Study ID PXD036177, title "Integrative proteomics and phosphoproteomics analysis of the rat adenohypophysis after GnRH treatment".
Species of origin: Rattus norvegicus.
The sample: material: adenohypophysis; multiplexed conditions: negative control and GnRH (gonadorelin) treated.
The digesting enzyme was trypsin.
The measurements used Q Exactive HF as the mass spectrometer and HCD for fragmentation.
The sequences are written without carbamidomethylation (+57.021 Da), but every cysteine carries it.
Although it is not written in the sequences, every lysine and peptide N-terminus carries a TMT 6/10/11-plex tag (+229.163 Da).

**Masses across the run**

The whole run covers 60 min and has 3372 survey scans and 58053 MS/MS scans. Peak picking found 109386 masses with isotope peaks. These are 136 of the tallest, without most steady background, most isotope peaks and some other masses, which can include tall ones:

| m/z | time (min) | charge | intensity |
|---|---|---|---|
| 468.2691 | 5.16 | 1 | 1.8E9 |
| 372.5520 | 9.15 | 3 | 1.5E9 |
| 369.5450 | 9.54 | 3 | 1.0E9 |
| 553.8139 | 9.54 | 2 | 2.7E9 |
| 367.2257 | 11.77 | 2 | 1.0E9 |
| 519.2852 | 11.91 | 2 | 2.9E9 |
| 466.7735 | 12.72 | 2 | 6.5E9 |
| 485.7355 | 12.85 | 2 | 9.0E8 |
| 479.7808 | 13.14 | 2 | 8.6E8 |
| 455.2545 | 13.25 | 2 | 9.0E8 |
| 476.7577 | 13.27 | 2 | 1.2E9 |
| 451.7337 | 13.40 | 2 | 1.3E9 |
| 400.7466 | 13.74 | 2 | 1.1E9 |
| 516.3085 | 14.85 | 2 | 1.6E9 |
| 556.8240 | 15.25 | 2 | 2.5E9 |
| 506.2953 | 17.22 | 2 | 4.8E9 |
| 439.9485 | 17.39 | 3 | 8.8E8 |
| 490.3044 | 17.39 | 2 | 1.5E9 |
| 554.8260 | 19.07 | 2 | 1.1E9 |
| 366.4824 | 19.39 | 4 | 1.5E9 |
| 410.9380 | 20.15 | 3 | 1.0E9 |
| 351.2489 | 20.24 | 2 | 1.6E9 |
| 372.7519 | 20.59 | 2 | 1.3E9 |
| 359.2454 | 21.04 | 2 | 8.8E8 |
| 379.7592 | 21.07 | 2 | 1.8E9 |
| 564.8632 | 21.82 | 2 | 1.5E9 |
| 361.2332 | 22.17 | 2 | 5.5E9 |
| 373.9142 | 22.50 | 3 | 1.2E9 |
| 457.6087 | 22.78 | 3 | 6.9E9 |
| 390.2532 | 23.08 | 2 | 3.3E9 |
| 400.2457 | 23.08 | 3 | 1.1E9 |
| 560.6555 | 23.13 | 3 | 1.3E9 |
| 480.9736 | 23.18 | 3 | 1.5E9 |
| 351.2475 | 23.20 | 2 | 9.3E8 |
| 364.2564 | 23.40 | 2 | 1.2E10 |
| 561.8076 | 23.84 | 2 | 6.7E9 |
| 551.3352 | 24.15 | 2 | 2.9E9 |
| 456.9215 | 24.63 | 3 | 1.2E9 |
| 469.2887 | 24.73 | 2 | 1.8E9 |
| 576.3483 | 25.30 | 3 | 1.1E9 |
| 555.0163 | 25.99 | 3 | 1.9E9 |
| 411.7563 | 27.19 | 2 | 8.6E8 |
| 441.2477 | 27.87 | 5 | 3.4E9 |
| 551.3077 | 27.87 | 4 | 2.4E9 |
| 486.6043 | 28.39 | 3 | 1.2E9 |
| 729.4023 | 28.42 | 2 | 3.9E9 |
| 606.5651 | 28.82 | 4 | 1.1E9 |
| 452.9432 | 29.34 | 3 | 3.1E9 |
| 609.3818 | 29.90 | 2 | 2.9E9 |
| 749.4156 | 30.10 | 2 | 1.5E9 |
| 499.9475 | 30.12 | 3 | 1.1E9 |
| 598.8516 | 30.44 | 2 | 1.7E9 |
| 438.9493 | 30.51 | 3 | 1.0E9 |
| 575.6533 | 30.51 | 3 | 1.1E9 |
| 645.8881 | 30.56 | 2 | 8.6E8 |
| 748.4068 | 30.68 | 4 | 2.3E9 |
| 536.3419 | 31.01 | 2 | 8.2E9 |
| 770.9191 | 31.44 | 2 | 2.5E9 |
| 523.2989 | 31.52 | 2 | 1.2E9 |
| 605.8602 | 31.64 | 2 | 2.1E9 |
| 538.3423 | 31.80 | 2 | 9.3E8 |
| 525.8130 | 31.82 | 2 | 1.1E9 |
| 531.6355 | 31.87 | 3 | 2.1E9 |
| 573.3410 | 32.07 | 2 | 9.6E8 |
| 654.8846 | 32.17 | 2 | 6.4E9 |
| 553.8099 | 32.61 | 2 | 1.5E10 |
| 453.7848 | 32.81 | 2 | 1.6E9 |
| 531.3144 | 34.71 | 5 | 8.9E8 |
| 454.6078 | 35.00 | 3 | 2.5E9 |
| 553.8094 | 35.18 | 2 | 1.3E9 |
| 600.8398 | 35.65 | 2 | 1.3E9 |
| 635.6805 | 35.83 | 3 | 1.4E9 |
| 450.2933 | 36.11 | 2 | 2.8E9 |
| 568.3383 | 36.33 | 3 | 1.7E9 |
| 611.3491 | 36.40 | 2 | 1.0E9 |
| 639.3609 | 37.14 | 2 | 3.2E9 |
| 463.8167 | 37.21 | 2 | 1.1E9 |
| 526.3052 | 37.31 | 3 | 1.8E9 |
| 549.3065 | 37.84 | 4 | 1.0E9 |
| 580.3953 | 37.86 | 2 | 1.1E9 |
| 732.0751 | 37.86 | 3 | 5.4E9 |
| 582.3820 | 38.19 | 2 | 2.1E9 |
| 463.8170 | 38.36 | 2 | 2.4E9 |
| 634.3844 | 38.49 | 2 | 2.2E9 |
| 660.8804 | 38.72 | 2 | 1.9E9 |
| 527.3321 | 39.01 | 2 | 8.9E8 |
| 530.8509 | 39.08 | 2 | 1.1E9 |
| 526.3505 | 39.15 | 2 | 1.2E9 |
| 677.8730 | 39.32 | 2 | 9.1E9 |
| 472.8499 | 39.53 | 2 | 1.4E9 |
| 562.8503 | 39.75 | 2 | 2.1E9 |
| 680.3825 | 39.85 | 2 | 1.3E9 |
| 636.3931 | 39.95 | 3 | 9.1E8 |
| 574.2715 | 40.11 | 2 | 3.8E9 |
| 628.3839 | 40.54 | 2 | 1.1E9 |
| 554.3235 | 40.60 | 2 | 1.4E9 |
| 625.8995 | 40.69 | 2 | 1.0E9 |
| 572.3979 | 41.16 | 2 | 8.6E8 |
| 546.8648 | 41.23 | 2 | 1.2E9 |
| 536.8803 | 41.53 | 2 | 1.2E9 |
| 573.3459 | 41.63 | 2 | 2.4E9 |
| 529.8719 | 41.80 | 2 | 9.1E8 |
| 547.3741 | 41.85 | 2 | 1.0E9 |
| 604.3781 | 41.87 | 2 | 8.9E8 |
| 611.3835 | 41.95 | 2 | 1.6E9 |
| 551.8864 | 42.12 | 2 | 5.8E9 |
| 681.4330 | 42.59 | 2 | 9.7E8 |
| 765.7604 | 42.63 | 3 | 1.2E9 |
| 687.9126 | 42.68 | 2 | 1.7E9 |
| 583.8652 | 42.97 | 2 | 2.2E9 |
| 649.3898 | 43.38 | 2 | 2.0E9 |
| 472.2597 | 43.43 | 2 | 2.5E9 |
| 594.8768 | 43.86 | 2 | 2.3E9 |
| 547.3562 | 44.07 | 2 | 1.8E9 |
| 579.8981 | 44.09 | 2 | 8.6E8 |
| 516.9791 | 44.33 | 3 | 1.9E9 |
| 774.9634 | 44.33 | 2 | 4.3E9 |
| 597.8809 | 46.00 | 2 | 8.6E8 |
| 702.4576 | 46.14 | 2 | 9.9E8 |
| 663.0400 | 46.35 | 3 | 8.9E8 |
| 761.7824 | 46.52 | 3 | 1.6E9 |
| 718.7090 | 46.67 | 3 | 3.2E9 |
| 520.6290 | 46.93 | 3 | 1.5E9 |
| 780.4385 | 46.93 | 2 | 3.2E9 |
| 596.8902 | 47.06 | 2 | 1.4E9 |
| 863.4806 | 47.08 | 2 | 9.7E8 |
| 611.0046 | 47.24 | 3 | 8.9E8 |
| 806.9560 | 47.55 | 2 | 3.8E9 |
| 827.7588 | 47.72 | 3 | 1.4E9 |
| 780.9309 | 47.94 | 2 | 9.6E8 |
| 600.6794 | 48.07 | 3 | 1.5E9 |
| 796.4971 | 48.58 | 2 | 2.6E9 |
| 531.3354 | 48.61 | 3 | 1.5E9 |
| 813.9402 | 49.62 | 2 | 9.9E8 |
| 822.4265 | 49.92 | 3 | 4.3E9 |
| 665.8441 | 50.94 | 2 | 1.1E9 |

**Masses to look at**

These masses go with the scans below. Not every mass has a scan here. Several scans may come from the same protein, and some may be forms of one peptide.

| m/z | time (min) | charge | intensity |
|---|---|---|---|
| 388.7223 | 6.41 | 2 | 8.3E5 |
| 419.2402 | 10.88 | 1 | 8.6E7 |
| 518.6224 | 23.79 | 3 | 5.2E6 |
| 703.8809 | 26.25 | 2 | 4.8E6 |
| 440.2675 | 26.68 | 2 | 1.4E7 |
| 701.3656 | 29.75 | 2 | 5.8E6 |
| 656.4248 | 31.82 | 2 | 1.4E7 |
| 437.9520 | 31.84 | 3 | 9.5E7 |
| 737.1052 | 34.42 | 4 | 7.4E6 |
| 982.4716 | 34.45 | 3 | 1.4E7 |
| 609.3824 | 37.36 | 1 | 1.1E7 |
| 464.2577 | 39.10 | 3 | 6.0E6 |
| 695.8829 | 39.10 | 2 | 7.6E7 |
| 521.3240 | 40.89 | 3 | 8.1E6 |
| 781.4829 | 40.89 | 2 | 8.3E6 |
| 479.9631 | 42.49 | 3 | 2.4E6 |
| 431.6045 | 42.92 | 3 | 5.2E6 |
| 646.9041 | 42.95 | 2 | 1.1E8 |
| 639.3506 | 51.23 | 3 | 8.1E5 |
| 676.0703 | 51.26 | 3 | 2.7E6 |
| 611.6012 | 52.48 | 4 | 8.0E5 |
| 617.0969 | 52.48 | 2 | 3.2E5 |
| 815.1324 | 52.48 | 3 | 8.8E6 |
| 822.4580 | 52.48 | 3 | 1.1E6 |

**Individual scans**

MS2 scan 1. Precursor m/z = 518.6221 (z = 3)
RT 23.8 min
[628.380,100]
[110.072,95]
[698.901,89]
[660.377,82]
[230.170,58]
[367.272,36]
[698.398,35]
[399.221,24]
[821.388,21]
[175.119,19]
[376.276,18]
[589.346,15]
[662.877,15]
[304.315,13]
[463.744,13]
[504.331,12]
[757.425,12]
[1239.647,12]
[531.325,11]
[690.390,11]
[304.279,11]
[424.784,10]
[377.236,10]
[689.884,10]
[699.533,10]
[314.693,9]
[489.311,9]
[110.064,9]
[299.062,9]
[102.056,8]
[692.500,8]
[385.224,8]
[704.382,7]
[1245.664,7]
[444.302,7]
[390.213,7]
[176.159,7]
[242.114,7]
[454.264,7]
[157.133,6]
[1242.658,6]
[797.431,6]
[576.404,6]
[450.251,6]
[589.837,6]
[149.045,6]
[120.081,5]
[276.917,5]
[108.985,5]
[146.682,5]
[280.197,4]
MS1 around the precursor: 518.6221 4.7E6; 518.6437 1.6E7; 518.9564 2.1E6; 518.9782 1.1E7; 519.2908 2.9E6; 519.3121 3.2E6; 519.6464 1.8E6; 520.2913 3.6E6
Fragment annotation: 102.056 (Imm-E) | 110.072 (Imm-H) | 175.119 (y1) | 230.170 (whole tag) | 242.114 (internal PSG) | 314.693 (y6 2+) | 390.213 (b5-H2O 2+) | 399.221 (b5 2+) | 444.302 (b2) | 454.264 (internal PSGIV) | 463.744 (b6 2+) | 531.325 (y5) | 628.380 (y6) | 660.377 (b4) | 757.425 (y7) | 797.431 (b5)
Candidate sequences:
- TLTDHEPSGIVR (99%)

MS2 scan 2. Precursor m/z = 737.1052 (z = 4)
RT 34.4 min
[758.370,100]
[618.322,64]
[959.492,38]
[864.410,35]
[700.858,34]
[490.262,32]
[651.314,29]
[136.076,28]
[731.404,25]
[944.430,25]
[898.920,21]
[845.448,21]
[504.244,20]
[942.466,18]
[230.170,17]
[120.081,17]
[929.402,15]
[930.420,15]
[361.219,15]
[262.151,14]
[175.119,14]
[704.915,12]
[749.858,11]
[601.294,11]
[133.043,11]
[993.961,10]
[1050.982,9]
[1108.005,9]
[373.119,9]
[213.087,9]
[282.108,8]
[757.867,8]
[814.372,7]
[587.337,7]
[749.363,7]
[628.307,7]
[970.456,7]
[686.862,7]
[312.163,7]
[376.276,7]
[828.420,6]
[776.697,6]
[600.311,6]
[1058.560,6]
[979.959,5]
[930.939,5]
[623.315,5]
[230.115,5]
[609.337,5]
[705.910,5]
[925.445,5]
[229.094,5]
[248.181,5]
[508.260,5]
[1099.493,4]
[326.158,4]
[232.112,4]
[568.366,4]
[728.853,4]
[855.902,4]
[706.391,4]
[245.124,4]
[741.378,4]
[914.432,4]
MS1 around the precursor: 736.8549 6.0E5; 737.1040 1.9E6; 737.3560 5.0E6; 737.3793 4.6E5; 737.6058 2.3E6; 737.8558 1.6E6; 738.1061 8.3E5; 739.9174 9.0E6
Fragment annotation: 120.081 (Imm-F) | 133.043 (Imm-C(cam)) | 136.076 (Imm-Y) | 175.119 (y1) | 213.087 (internal DP) | 229.094 (internal NN) | 230.170 (whole tag) | 245.124 (y2-NH3) | 262.151 (y2) | 361.219 (y3) | 373.119 (internal PDC) | 490.262 (y4) | 504.244 (b2) | 587.337 (internal DNK) | 600.311 (y5-H2O) | 601.294 (y5-NH3) | 618.322 (y5) | 623.315 (a3) | 651.314 (b3) | 700.858 (b7 2+) | 731.404 (y6) | 749.363 (b8-H2O 2+) | 749.858 (b8-NH3 2+) | 758.370 (b8 2+) | 814.372 (b4) | 828.420 (y7-NH3) | 845.448 (y7) | 855.902 (b10-NH3 2+) | 864.410 (b10 2+) | 929.402 (b5) | 942.466 (y8-NH3) | 944.430 (b11 2+) | 959.492 (y8) | 993.961 (b12 2+) | 1050.982 (b13 2+) | 1058.560 (y9) | 1099.493 (b14-NH3 2+) | 1108.005 (b14 2+)
Candidate sequences:
- CNFYDNKDPDCVNNLQEVSR (99%)

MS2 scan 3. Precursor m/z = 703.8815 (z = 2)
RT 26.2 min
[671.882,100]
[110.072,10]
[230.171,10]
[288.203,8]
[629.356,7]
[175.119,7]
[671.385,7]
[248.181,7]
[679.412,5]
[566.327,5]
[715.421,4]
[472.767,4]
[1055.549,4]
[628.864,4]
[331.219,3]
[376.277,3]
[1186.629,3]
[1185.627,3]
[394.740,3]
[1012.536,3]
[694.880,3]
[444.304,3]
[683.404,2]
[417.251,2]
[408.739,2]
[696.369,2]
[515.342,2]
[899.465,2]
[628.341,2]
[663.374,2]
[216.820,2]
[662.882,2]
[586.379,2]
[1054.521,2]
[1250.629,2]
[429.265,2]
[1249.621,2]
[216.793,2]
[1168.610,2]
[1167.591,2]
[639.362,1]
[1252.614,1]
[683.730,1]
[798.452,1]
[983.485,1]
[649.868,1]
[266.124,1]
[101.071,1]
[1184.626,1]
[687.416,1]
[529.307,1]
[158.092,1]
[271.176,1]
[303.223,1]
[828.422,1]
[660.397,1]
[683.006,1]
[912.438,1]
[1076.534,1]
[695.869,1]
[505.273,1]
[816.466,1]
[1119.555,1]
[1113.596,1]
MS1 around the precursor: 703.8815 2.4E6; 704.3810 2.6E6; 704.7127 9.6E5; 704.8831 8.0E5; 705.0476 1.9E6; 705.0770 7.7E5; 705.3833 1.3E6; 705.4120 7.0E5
Fragment annotation: 101.071 (Imm-Q) | 158.092 (y1-NH3) | 175.119 (y1) | 230.171 (whole tag) | 271.176 (y2-NH3) | 288.203 (y2) | 303.223 (a1) | 331.219 (b1) | 417.251 (y3) | 444.304 (b2) | 515.342 (b3) | 586.379 (b4) | 628.341 (y5-CH4SO) | 671.882 (precursor-CH4SO 2+) | 694.880 (precursor-H2O 2+) | 715.421 (b5) | 828.422 (y7-CH4SO) | 899.465 (y8-CH4SO) | 1076.534 (y9) | 1119.555 (b8)
Candidate sequences:
- TLAAEM[+15.9949]QELR (90%)

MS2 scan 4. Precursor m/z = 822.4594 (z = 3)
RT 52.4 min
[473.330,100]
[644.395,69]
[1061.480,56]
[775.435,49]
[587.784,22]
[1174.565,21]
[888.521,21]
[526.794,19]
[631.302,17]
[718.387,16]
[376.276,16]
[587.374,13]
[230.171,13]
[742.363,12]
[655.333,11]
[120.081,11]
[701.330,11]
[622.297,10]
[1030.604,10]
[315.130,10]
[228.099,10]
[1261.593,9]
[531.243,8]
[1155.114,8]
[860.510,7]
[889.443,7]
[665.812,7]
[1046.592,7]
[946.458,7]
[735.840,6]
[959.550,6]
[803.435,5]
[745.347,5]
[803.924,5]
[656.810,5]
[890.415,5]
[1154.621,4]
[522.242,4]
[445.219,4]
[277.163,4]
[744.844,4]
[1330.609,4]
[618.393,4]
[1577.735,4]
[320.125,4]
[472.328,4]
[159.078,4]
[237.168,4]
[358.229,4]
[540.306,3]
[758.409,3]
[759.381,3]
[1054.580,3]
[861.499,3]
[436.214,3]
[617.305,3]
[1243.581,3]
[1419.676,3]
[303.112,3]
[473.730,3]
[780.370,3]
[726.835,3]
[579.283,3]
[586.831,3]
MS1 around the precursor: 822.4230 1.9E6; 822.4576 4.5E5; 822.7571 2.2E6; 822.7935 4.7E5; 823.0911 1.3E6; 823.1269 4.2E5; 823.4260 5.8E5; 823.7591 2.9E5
Fragment annotation: no assignments
Candidate sequences: no reliable match

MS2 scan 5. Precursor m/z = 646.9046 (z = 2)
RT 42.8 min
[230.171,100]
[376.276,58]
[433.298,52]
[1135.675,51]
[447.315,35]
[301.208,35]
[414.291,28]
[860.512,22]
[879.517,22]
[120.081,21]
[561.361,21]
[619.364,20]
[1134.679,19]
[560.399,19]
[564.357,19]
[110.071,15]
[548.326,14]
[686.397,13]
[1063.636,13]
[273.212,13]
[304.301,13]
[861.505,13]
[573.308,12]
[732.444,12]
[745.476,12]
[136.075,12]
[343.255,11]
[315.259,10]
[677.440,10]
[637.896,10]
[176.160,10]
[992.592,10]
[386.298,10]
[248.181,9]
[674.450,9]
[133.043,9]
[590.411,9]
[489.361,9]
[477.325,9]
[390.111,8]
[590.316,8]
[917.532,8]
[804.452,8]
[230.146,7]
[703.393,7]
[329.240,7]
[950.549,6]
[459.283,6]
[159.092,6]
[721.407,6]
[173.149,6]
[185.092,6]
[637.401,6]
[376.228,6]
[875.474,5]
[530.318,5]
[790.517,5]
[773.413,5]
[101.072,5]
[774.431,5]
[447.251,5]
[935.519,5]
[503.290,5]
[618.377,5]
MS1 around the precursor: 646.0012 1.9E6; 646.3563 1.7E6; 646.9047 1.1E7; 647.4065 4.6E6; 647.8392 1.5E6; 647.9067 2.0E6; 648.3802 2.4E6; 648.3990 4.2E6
Fragment annotation: 120.081 (Imm-F) | 230.171 (whole tag) | 273.212 (a1) | 301.208 (b1) | 376.276 (y1) | 386.298 (a2) | 414.291 (b2) | 433.298 (y2) | 530.318 (y3-H2O) | 548.326 (y3) | 561.361 (b3) | 619.364 (y4) | 637.896 (precursor-H2O 2+) | 674.450 (b4) | 732.444 (y5) | 745.476 (b5) | 860.512 (b6) | 861.505 (y6-H2O) | 879.517 (y6) | 917.532 (b7) | 992.592 (y7)
Candidate sequences:
- AIFLADGK (99%)

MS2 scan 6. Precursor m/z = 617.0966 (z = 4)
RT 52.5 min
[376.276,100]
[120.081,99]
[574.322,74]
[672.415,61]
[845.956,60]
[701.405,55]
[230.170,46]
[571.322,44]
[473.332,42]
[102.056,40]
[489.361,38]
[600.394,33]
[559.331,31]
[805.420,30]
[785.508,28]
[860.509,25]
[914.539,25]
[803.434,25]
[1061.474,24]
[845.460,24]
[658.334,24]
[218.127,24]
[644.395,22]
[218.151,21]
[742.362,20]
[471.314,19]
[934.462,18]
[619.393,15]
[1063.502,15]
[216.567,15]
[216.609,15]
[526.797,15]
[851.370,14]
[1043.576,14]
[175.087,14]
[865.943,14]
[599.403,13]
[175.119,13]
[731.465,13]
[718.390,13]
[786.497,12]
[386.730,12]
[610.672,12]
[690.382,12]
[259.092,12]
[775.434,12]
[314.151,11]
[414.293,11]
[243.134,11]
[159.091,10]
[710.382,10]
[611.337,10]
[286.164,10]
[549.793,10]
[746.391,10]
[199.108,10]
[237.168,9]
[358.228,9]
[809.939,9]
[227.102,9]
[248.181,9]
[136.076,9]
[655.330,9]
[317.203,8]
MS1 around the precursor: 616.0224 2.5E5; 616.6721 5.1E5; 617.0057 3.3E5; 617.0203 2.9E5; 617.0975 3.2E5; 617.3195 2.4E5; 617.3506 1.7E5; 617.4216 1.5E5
Fragment annotation: 102.056 (Imm-E) | 120.081 (Imm-F) | 230.170 (whole tag) | 358.228 (b1) | 376.276 (y1) | 471.314 (b2) | 489.361 (y2) | 600.394 (y3-H2O) | 655.330 (internal PESVEL) | 690.382 (y10 2+) | 731.465 (b4) | 746.391 (y11-NH3 2+) | 786.497 (y5-H2O) | 803.434 (y12 2+) | 860.509 (b5)
Candidate sequences:
- QLFLEPEVLDPESVELK with a sodium ion in place of a proton (+21.982 Da) (unlocalised) (40%)

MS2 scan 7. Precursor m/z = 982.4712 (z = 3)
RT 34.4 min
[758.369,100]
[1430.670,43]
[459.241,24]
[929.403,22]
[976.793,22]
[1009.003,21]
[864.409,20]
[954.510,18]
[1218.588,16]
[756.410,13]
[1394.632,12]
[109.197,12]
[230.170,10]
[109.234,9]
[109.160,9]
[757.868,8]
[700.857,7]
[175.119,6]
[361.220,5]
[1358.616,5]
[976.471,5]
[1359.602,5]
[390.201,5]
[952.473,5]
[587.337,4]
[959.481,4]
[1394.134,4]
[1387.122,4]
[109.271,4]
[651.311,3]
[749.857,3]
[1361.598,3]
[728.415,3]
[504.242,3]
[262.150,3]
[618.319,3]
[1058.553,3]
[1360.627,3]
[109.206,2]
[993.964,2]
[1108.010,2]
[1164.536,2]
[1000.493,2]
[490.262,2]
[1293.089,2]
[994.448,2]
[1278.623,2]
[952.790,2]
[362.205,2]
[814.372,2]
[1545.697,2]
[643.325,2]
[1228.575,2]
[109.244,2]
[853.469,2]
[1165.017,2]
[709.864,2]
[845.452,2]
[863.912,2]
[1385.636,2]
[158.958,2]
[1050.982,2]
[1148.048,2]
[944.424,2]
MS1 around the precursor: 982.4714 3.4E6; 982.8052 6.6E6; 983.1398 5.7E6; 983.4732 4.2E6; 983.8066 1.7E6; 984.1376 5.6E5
The same neutral mass as scan 2, in a different charge state and at about the same time. The peaks in common include scan 2's y1, y2, y3, y4, y5, y7, y8 and y9.
Fragment annotation: 175.119 (y1) | 230.170 (whole tag) | 262.150 (y2) | 361.220 (y3) | 362.205 (a1) | 390.201 (b1) | 490.262 (y4) | 504.242 (b2) | 587.337 (internal DNK) | 618.319 (y5) | 651.311 (b3) | 700.857 (b7 2+) | 749.857 (b8-NH3 2+) | 758.369 (b8 2+) | 814.372 (b4) | 845.452 (y7) | 864.409 (b10 2+) | 929.403 (b5) | 944.424 (b11 2+) | 959.481 (y8) | 976.471 (precursor-H2O 3+) | 976.793 (precursor-NH3 3+) | 993.964 (b12 2+) | 1000.493 (y15-NH3 2+) | 1009.003 (y15 2+) | 1050.982 (b13 2+) | 1058.553 (y9) | 1108.010 (b14 2+) | 1148.048 (y17 2+) | 1164.536 (b15 2+) | 1218.588 (y10) | 1228.575 (b16 2+) | 1293.089 (b17 2+) | 1430.670 (y12) | 1545.697 (y13)
Candidate sequences:
- CNFYDNKDPDCVNNLQEVSR (99%)

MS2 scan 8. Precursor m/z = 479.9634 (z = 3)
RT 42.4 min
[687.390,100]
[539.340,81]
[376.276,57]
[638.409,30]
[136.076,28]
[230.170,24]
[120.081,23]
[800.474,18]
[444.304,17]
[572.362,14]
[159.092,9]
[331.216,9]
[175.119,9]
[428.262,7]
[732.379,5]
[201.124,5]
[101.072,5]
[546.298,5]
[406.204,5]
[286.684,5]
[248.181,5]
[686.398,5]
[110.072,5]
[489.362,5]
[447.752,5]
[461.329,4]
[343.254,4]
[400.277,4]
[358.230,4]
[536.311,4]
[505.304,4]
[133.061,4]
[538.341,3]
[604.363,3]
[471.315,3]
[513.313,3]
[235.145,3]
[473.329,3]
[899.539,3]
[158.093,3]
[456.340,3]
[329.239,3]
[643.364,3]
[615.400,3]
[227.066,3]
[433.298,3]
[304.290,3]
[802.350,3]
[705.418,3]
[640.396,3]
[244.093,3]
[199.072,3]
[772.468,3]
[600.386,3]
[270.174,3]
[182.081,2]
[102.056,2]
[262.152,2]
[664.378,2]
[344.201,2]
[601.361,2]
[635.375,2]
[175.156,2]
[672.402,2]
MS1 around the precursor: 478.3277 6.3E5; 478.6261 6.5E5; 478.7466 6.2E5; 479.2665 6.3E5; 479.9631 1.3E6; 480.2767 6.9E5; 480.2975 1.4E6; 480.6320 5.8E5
Fragment annotation: 101.072 (Imm-Q) | 136.076 (Imm-Y) | 230.170 (whole tag) | 244.093 (internal QD) | 270.174 (y2 2+) | 331.216 (b1) | 376.276 (y1) | 444.304 (b2) | 539.340 (y2) | 572.362 (b3) | 638.409 (y3) | 687.390 (b4) | 800.474 (b5) | 899.539 (b6)
Candidate sequences:
- TLQDIVYK (99%)

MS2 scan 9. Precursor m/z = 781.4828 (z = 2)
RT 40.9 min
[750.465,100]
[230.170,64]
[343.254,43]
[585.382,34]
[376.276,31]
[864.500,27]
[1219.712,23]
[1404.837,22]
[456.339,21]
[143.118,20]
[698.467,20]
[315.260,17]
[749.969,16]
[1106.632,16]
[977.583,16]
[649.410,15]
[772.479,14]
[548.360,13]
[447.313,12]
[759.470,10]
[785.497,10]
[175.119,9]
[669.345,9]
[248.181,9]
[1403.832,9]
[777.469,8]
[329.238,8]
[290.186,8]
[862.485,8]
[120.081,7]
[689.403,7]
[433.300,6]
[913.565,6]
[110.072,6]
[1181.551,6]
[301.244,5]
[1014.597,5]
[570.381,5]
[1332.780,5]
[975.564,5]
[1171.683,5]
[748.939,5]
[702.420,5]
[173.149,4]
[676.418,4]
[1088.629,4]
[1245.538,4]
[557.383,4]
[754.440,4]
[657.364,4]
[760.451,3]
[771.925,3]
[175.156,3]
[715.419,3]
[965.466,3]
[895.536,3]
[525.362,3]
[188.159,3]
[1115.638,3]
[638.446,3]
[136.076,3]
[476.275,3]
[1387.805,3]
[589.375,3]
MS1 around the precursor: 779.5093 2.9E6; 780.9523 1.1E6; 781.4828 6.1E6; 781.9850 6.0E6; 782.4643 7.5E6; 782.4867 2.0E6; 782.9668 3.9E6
Fragment annotation: 230.170 (whole tag) | 315.260 (a1) | 343.254 (b1) | 376.276 (y1) | 447.313 (y2) | 456.339 (b2) | 548.360 (y3) | 557.383 (a3) | 585.382 (b3) | 649.410 (y4) | 698.467 (b4) | 772.479 (precursor-H2O 2+) | 777.469 (y5) | 785.497 (b5) | 864.500 (y6) | 913.565 (b6) | 977.583 (y7) | 1014.597 (b7) | 1106.632 (y8) | 1219.712 (y9)
Candidate sequences:
- IIELSQTTAK (99%)

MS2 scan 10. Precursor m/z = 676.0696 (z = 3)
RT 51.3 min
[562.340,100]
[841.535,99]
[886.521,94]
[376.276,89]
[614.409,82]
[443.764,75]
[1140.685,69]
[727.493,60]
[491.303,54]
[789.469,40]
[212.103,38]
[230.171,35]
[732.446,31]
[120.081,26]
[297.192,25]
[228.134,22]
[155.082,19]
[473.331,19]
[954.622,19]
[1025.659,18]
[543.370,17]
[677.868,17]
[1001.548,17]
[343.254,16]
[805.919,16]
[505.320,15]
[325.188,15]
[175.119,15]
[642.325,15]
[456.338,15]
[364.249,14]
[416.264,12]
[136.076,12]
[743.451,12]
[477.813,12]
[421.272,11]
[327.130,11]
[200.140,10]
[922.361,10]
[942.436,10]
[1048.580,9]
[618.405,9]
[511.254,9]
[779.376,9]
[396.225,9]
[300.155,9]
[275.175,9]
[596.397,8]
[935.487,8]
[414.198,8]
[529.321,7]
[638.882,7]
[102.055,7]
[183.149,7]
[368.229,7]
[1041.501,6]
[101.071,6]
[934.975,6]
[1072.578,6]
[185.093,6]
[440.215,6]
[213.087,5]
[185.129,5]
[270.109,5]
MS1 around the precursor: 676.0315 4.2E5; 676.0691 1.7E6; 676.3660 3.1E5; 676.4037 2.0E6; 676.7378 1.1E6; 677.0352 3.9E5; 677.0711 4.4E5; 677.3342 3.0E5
Fragment annotation: 155.082 (internal PG) | 185.093 (internal DP-CO) | 185.129 (internal AI) | 200.140 (internal IN-CO) | 212.103 (internal PGG) | 213.087 (internal DP) | 228.134 (internal IN) | 230.171 (whole tag) | 270.109 (internal DPG) | 300.155 (internal LAD) | 325.188 (internal PGGL) | 327.130 (internal DPGG) | 343.254 (b1) | 376.276 (y1) | 396.225 (internal PGGLA) | 414.198 (internal NLAD) | 443.764 (y7 2+) | 456.338 (b2) | 491.303 (y2) | 511.254 (internal PGGLAD) | 543.370 (b3) | 562.340 (y3) | 596.397 (b4-H2O) | 614.409 (b4) | 727.493 (b5) | 732.446 (y5) | 789.469 (y6) | 841.535 (b6) | 886.521 (y7) | 954.622 (b7) | 1001.548 (y8) | 1025.659 (b8) | 1072.578 (y9) | 1140.685 (b9)
Candidate sequences:
- LLSAINLADPGGLADK (99%)

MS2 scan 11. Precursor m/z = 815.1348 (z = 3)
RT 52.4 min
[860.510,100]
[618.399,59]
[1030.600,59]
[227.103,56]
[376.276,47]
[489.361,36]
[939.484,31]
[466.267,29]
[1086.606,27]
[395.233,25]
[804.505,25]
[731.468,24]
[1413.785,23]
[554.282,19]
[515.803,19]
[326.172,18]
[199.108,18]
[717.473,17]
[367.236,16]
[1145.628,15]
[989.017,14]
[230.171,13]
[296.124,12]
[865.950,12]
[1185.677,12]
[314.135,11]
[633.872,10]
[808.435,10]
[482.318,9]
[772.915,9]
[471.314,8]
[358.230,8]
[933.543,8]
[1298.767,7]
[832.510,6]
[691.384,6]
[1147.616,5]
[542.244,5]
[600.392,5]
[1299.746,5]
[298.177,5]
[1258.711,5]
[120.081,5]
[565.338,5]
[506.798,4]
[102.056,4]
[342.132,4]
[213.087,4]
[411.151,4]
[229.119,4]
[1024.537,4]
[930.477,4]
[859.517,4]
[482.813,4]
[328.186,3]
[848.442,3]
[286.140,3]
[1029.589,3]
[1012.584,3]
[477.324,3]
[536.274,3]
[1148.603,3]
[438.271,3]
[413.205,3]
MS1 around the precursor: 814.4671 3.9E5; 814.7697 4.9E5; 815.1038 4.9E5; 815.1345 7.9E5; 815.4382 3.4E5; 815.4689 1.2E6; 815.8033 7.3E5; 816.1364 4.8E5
Fragment annotation: 102.056 (Imm-E) | 120.081 (Imm-F) | 199.108 (internal EP-CO) | 213.087 (internal DP) | 227.103 (internal EP) | 229.119 (internal EV) | 230.171 (whole tag) | 296.124 (internal PES-H2O) | 314.135 (internal PES) | 326.172 (internal PEV) | 328.186 (internal VLD) | 342.132 (internal DPE) | 358.230 (b1) | 376.276 (y1) | 413.205 (internal PESV) | 471.314 (b2) | 489.361 (y2) | 506.798 (y7-H2O 2+) | 515.803 (y7 2+) | 542.244 (internal PESVE) | 554.282 (internal PEVLD) | 600.392 (y3-H2O) | 618.399 (y3) | 717.473 (y4) | 731.468 (b4) | 804.505 (y5) | 832.510 (a5) | 860.510 (b5) | 933.543 (y6) | 1012.584 (y7-H2O) | 1030.600 (y7) | 1086.606 (b7) | 1145.628 (y8) | 1185.677 (b8) | 1258.711 (y9) | 1298.767 (b9) | 1413.785 (b10)
Candidate sequences:
- QLFLEPEVLDPESVELK (99%)

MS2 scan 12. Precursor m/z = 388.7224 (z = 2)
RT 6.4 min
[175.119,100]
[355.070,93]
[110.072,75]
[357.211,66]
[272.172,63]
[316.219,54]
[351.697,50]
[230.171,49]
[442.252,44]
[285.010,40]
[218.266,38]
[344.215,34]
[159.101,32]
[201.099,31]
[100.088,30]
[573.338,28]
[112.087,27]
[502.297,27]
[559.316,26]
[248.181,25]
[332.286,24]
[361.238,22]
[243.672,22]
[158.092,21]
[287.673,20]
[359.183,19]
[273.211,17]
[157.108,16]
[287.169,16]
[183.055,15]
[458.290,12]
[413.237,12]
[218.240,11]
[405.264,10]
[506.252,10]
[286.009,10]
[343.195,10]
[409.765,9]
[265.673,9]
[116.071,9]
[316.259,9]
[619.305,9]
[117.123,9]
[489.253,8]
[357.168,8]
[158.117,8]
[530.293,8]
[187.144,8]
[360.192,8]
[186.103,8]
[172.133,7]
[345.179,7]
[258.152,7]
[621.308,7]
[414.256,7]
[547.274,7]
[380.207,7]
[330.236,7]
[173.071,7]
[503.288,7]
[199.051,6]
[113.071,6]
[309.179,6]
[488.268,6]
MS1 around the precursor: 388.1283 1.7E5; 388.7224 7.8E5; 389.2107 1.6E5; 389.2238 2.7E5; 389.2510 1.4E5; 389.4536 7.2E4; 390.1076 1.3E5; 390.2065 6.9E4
Fragment annotation: no assignments
Candidate sequences: unknown

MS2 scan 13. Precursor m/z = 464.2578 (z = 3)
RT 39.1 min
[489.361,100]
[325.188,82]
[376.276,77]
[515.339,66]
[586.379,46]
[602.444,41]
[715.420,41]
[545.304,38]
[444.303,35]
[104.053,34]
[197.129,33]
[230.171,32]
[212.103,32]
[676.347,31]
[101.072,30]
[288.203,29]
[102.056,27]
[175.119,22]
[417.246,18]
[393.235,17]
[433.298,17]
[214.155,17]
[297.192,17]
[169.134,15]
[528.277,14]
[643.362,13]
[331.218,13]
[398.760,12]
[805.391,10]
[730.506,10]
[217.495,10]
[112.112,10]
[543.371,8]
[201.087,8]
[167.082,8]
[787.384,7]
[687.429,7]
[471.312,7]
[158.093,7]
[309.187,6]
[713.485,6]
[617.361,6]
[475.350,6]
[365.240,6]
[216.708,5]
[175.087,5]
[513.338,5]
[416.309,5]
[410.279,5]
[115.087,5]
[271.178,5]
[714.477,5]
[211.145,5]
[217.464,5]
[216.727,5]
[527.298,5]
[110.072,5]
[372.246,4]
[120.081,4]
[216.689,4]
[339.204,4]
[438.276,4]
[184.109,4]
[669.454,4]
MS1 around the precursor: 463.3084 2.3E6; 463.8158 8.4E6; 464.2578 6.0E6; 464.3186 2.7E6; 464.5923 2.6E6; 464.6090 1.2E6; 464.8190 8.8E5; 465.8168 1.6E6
Relative to scan 3, this peptide measures about 16.00 Da lighter. Recurring here: scan 3's b1, b2, b3, b4, b5, y1, y2 and y3.
Fragment annotation: 101.072 (Imm-Q) | 102.056 (Imm-E) | 104.053 (Imm-M) | 158.093 (y1-NH3) | 175.119 (y1) | 230.171 (whole tag) | 271.178 (y2-NH3) | 288.203 (y2) | 331.218 (b1) | 416.309 (a2) | 417.246 (y3) | 444.303 (b2) | 515.339 (b3) | 527.298 (y4-H2O) | 528.277 (y4-NH3) | 545.304 (y4) | 586.379 (b4) | 676.347 (y5) | 687.429 (a5) | 715.420 (b5) | 787.384 (y6-H2O) | 805.391 (y6)
Candidate sequences:
- TLAAEMQELR (99%)

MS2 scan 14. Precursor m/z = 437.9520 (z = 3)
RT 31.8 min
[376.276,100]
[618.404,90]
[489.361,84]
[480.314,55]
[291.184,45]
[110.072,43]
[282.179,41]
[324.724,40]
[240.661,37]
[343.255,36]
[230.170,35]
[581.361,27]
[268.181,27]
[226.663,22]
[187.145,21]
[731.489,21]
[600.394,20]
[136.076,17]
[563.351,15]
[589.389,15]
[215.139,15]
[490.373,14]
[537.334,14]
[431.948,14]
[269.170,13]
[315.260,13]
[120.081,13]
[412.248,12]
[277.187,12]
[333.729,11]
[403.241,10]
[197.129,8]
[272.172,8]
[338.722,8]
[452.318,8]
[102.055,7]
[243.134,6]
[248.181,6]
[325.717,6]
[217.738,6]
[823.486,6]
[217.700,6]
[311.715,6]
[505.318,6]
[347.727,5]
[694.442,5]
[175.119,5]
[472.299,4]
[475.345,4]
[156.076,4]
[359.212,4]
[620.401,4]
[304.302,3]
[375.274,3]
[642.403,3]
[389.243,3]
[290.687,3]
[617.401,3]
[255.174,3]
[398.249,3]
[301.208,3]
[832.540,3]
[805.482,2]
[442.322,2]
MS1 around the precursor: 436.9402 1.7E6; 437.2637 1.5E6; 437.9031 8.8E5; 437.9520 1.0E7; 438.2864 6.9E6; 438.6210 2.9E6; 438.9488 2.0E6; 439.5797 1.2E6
Fragment annotation: 102.055 (Imm-E) | 110.072 (Imm-H) | 187.145 (internal TL-CO) | 197.129 (internal TL-H2O) | 215.139 (internal TL) | 230.170 (whole tag) | 240.661 (b2 2+) | 243.134 (internal LE) | 282.179 (b3-H2O 2+) | 291.184 (b3 2+) | 315.260 (a1) | 338.722 (b4-H2O 2+) | 343.255 (b1) | 347.727 (b4 2+) | 376.276 (y1) | 403.241 (b5-H2O 2+) | 412.248 (b5 2+) | 431.948 (precursor-H2O 3+) | 452.318 (a2) | 480.314 (b2) | 489.361 (y2) | 563.351 (b3-H2O) | 581.361 (b3) | 600.394 (y3-H2O) | 618.404 (y3) | 694.442 (b4) | 731.489 (y4) | 805.482 (b5-H2O) | 823.486 (b5) | 832.540 (y5)
Candidate sequences:
- IHTLELK (99%)

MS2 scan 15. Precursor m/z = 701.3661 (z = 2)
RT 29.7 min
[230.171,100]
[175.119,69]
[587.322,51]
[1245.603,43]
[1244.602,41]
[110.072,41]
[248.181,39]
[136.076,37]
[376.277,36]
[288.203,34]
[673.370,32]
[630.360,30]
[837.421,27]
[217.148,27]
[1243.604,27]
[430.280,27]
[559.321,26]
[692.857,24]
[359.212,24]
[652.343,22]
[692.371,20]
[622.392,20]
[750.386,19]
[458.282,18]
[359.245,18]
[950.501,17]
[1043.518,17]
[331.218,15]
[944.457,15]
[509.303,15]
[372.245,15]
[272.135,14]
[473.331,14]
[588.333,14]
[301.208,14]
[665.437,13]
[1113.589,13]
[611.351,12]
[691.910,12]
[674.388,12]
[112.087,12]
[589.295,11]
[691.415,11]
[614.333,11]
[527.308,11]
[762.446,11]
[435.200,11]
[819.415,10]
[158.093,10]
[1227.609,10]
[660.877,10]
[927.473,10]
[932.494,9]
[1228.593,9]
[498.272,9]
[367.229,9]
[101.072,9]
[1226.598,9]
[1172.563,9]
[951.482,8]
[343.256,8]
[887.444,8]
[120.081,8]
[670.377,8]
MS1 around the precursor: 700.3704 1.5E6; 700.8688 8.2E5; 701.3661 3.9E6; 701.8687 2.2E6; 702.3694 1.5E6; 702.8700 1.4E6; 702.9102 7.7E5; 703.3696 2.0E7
Fragment annotation: 112.087 (Imm-R-NH3) | 136.076 (Imm-Y) | 158.093 (y1-NH3) | 175.119 (y1) | 230.171 (whole tag) | 272.135 (y2-NH3) | 331.218 (a1) | 359.212 (b1) | 435.200 (y3-NH3) | 458.282 (b2) | 652.343 (y5) | 692.857 (precursor-NH3 2+) | 750.386 (b4) | 819.415 (b5-H2O) | 837.421 (b5) | 932.494 (b6-H2O) | 944.457 (y7) | 950.501 (b6) | 1043.518 (y8) | 1227.609 (b8)
Candidate sequences:
- EVYESIYNR (99%)

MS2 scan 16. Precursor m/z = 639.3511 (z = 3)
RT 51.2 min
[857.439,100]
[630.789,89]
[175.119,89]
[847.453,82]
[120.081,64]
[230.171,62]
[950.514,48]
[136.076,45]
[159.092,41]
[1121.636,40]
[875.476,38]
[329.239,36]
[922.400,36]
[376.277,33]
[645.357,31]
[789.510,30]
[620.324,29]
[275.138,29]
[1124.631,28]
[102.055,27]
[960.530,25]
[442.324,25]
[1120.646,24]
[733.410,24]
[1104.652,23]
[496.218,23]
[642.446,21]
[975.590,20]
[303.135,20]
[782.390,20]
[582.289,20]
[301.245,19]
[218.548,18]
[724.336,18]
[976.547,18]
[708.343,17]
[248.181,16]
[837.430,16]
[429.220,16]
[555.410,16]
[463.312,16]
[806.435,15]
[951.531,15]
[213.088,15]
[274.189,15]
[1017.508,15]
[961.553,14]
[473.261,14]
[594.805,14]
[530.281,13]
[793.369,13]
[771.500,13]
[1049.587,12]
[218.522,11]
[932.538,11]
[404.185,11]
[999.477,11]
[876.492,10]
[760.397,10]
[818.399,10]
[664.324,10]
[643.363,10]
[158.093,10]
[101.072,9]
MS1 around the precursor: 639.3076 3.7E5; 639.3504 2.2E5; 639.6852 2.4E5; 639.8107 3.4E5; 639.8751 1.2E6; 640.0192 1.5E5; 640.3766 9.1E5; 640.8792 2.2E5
Fragment annotation: 102.055 (Imm-E) | 120.081 (Imm-F) | 158.093 (y1-NH3) | 175.119 (y1) | 230.171 (whole tag) | 274.189 (y2) | 429.220 (y7 2+) | 473.261 (b2) | 620.324 (b3) | 645.357 (y5) | 733.410 (b4) | 847.453 (b5) | 857.439 (y7) | 932.538 (a6) | 960.530 (b6)
Candidate sequences:
- NEFLNLVPDIEEVR (99%)
Apparently also in the isolation window: VLLSFWER [z=2] - 442.324 (b2) | 555.410 (b3) | 789.510 (b5) | 837.430 (y6) | 950.514 (y7) | 975.590 (b6)

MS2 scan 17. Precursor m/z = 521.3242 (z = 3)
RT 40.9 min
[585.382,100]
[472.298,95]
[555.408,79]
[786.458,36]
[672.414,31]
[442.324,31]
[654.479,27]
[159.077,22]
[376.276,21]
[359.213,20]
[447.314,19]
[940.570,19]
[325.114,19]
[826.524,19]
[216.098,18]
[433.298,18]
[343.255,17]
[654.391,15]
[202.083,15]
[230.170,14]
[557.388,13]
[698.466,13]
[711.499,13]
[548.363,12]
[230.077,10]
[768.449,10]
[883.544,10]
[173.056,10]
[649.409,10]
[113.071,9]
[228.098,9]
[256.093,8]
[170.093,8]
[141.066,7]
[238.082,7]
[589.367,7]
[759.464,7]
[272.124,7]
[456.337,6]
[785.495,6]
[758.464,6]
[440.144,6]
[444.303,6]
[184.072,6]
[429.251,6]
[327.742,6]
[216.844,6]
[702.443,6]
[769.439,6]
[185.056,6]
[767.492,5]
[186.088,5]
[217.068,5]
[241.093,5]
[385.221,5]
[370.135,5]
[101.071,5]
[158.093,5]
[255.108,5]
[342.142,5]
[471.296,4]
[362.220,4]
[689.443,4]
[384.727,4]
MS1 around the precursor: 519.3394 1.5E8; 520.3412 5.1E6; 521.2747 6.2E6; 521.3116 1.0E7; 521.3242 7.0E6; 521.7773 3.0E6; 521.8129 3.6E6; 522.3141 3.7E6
Same neutral mass as scan 9, at another charge and at about the same time. Recurring here: scan 9's b2, b3, b4, b5, y1, y2, y3 and y4.
Fragment annotation: 101.071 (Imm-Q) | 230.170 (whole tag) | 343.255 (b1) | 376.276 (y1) | 447.314 (y2) | 456.337 (b2) | 548.363 (y3) | 557.388 (a3) | 585.382 (b3) | 649.409 (y4) | 698.466 (b4) | 759.464 (y5-H2O) | 767.492 (b5-H2O) | 785.495 (b5)
Candidate sequences:
- IIELSQTTAK (99%)

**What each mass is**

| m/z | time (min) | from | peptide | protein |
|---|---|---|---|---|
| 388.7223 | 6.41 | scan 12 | not assigned | - |
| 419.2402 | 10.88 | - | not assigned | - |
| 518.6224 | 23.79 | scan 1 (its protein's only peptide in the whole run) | TLTDHEPSGIVR | Plppr4 (rests on one peptide) |
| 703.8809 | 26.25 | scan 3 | TLAAEM[+15.9949]QELR | Ccar2 |
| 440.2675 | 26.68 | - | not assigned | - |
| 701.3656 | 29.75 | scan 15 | EVYESIYNR | Atg2a |
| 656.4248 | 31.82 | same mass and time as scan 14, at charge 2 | IHTLELK | Ccar2 |
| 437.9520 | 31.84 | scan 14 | IHTLELK | Ccar2 |
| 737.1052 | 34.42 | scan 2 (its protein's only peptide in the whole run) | CNFYDNKDPDCVNNLQEVSR | Ctsa (rests on one peptide) |
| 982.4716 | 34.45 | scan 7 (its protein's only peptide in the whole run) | CNFYDNKDPDCVNNLQEVSR | Ctsa (rests on one peptide) |
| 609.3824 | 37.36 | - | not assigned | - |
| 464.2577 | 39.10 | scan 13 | TLAAEMQELR | Ccar2 |
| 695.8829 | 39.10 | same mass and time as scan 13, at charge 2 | TLAAEMQELR | Ccar2 |
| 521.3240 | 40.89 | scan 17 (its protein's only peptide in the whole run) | IIELSQTTAK | Ncam2 (rests on one peptide) |
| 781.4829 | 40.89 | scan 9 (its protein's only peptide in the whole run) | IIELSQTTAK | Ncam2 (rests on one peptide) |
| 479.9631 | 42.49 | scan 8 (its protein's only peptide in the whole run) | TLQDIVYK | Pcgf2 (rests on one peptide) |
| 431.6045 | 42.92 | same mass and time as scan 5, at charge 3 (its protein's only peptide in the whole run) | AIFLADGK | Coro1b (rests on one peptide) |
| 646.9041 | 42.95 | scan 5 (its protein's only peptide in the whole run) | AIFLADGK | Coro1b (rests on one peptide) |
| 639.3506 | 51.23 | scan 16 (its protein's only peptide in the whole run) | NEFLNLVPDIEEVR | Kif1b (rests on one peptide) |
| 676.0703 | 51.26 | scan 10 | LLSAINLADPGGLADK | Atg2a |
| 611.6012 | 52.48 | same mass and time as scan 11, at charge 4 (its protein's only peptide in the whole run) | QLFLEPEVLDPESVELK | Fen1 (rests on one peptide) |
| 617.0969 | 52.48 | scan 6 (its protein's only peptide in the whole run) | QLFLEPEVLDPESVELK plus a sodium ion in place of a proton (+21.982 Da), site not determined (only a guess) | Fen1, if the peptide is right (rests on one peptide) |
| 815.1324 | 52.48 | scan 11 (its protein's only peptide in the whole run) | QLFLEPEVLDPESVELK | Fen1 (rests on one peptide) |
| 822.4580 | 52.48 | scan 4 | not assigned | - |

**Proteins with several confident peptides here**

- Scans 3, 13 and 14: 2 peptides of Cell cycle and apoptosis regulator 2 (Ccar2, F1LM55). These scans cover residues 832-838 and 855-864 of its 922 residues.
- Scans 10 and 15: 2 peptides of Autophagy related 2A (Atg2a, A0A8I6A310). These scans cover residues 300-315 and 855-863 of its 1944 residues.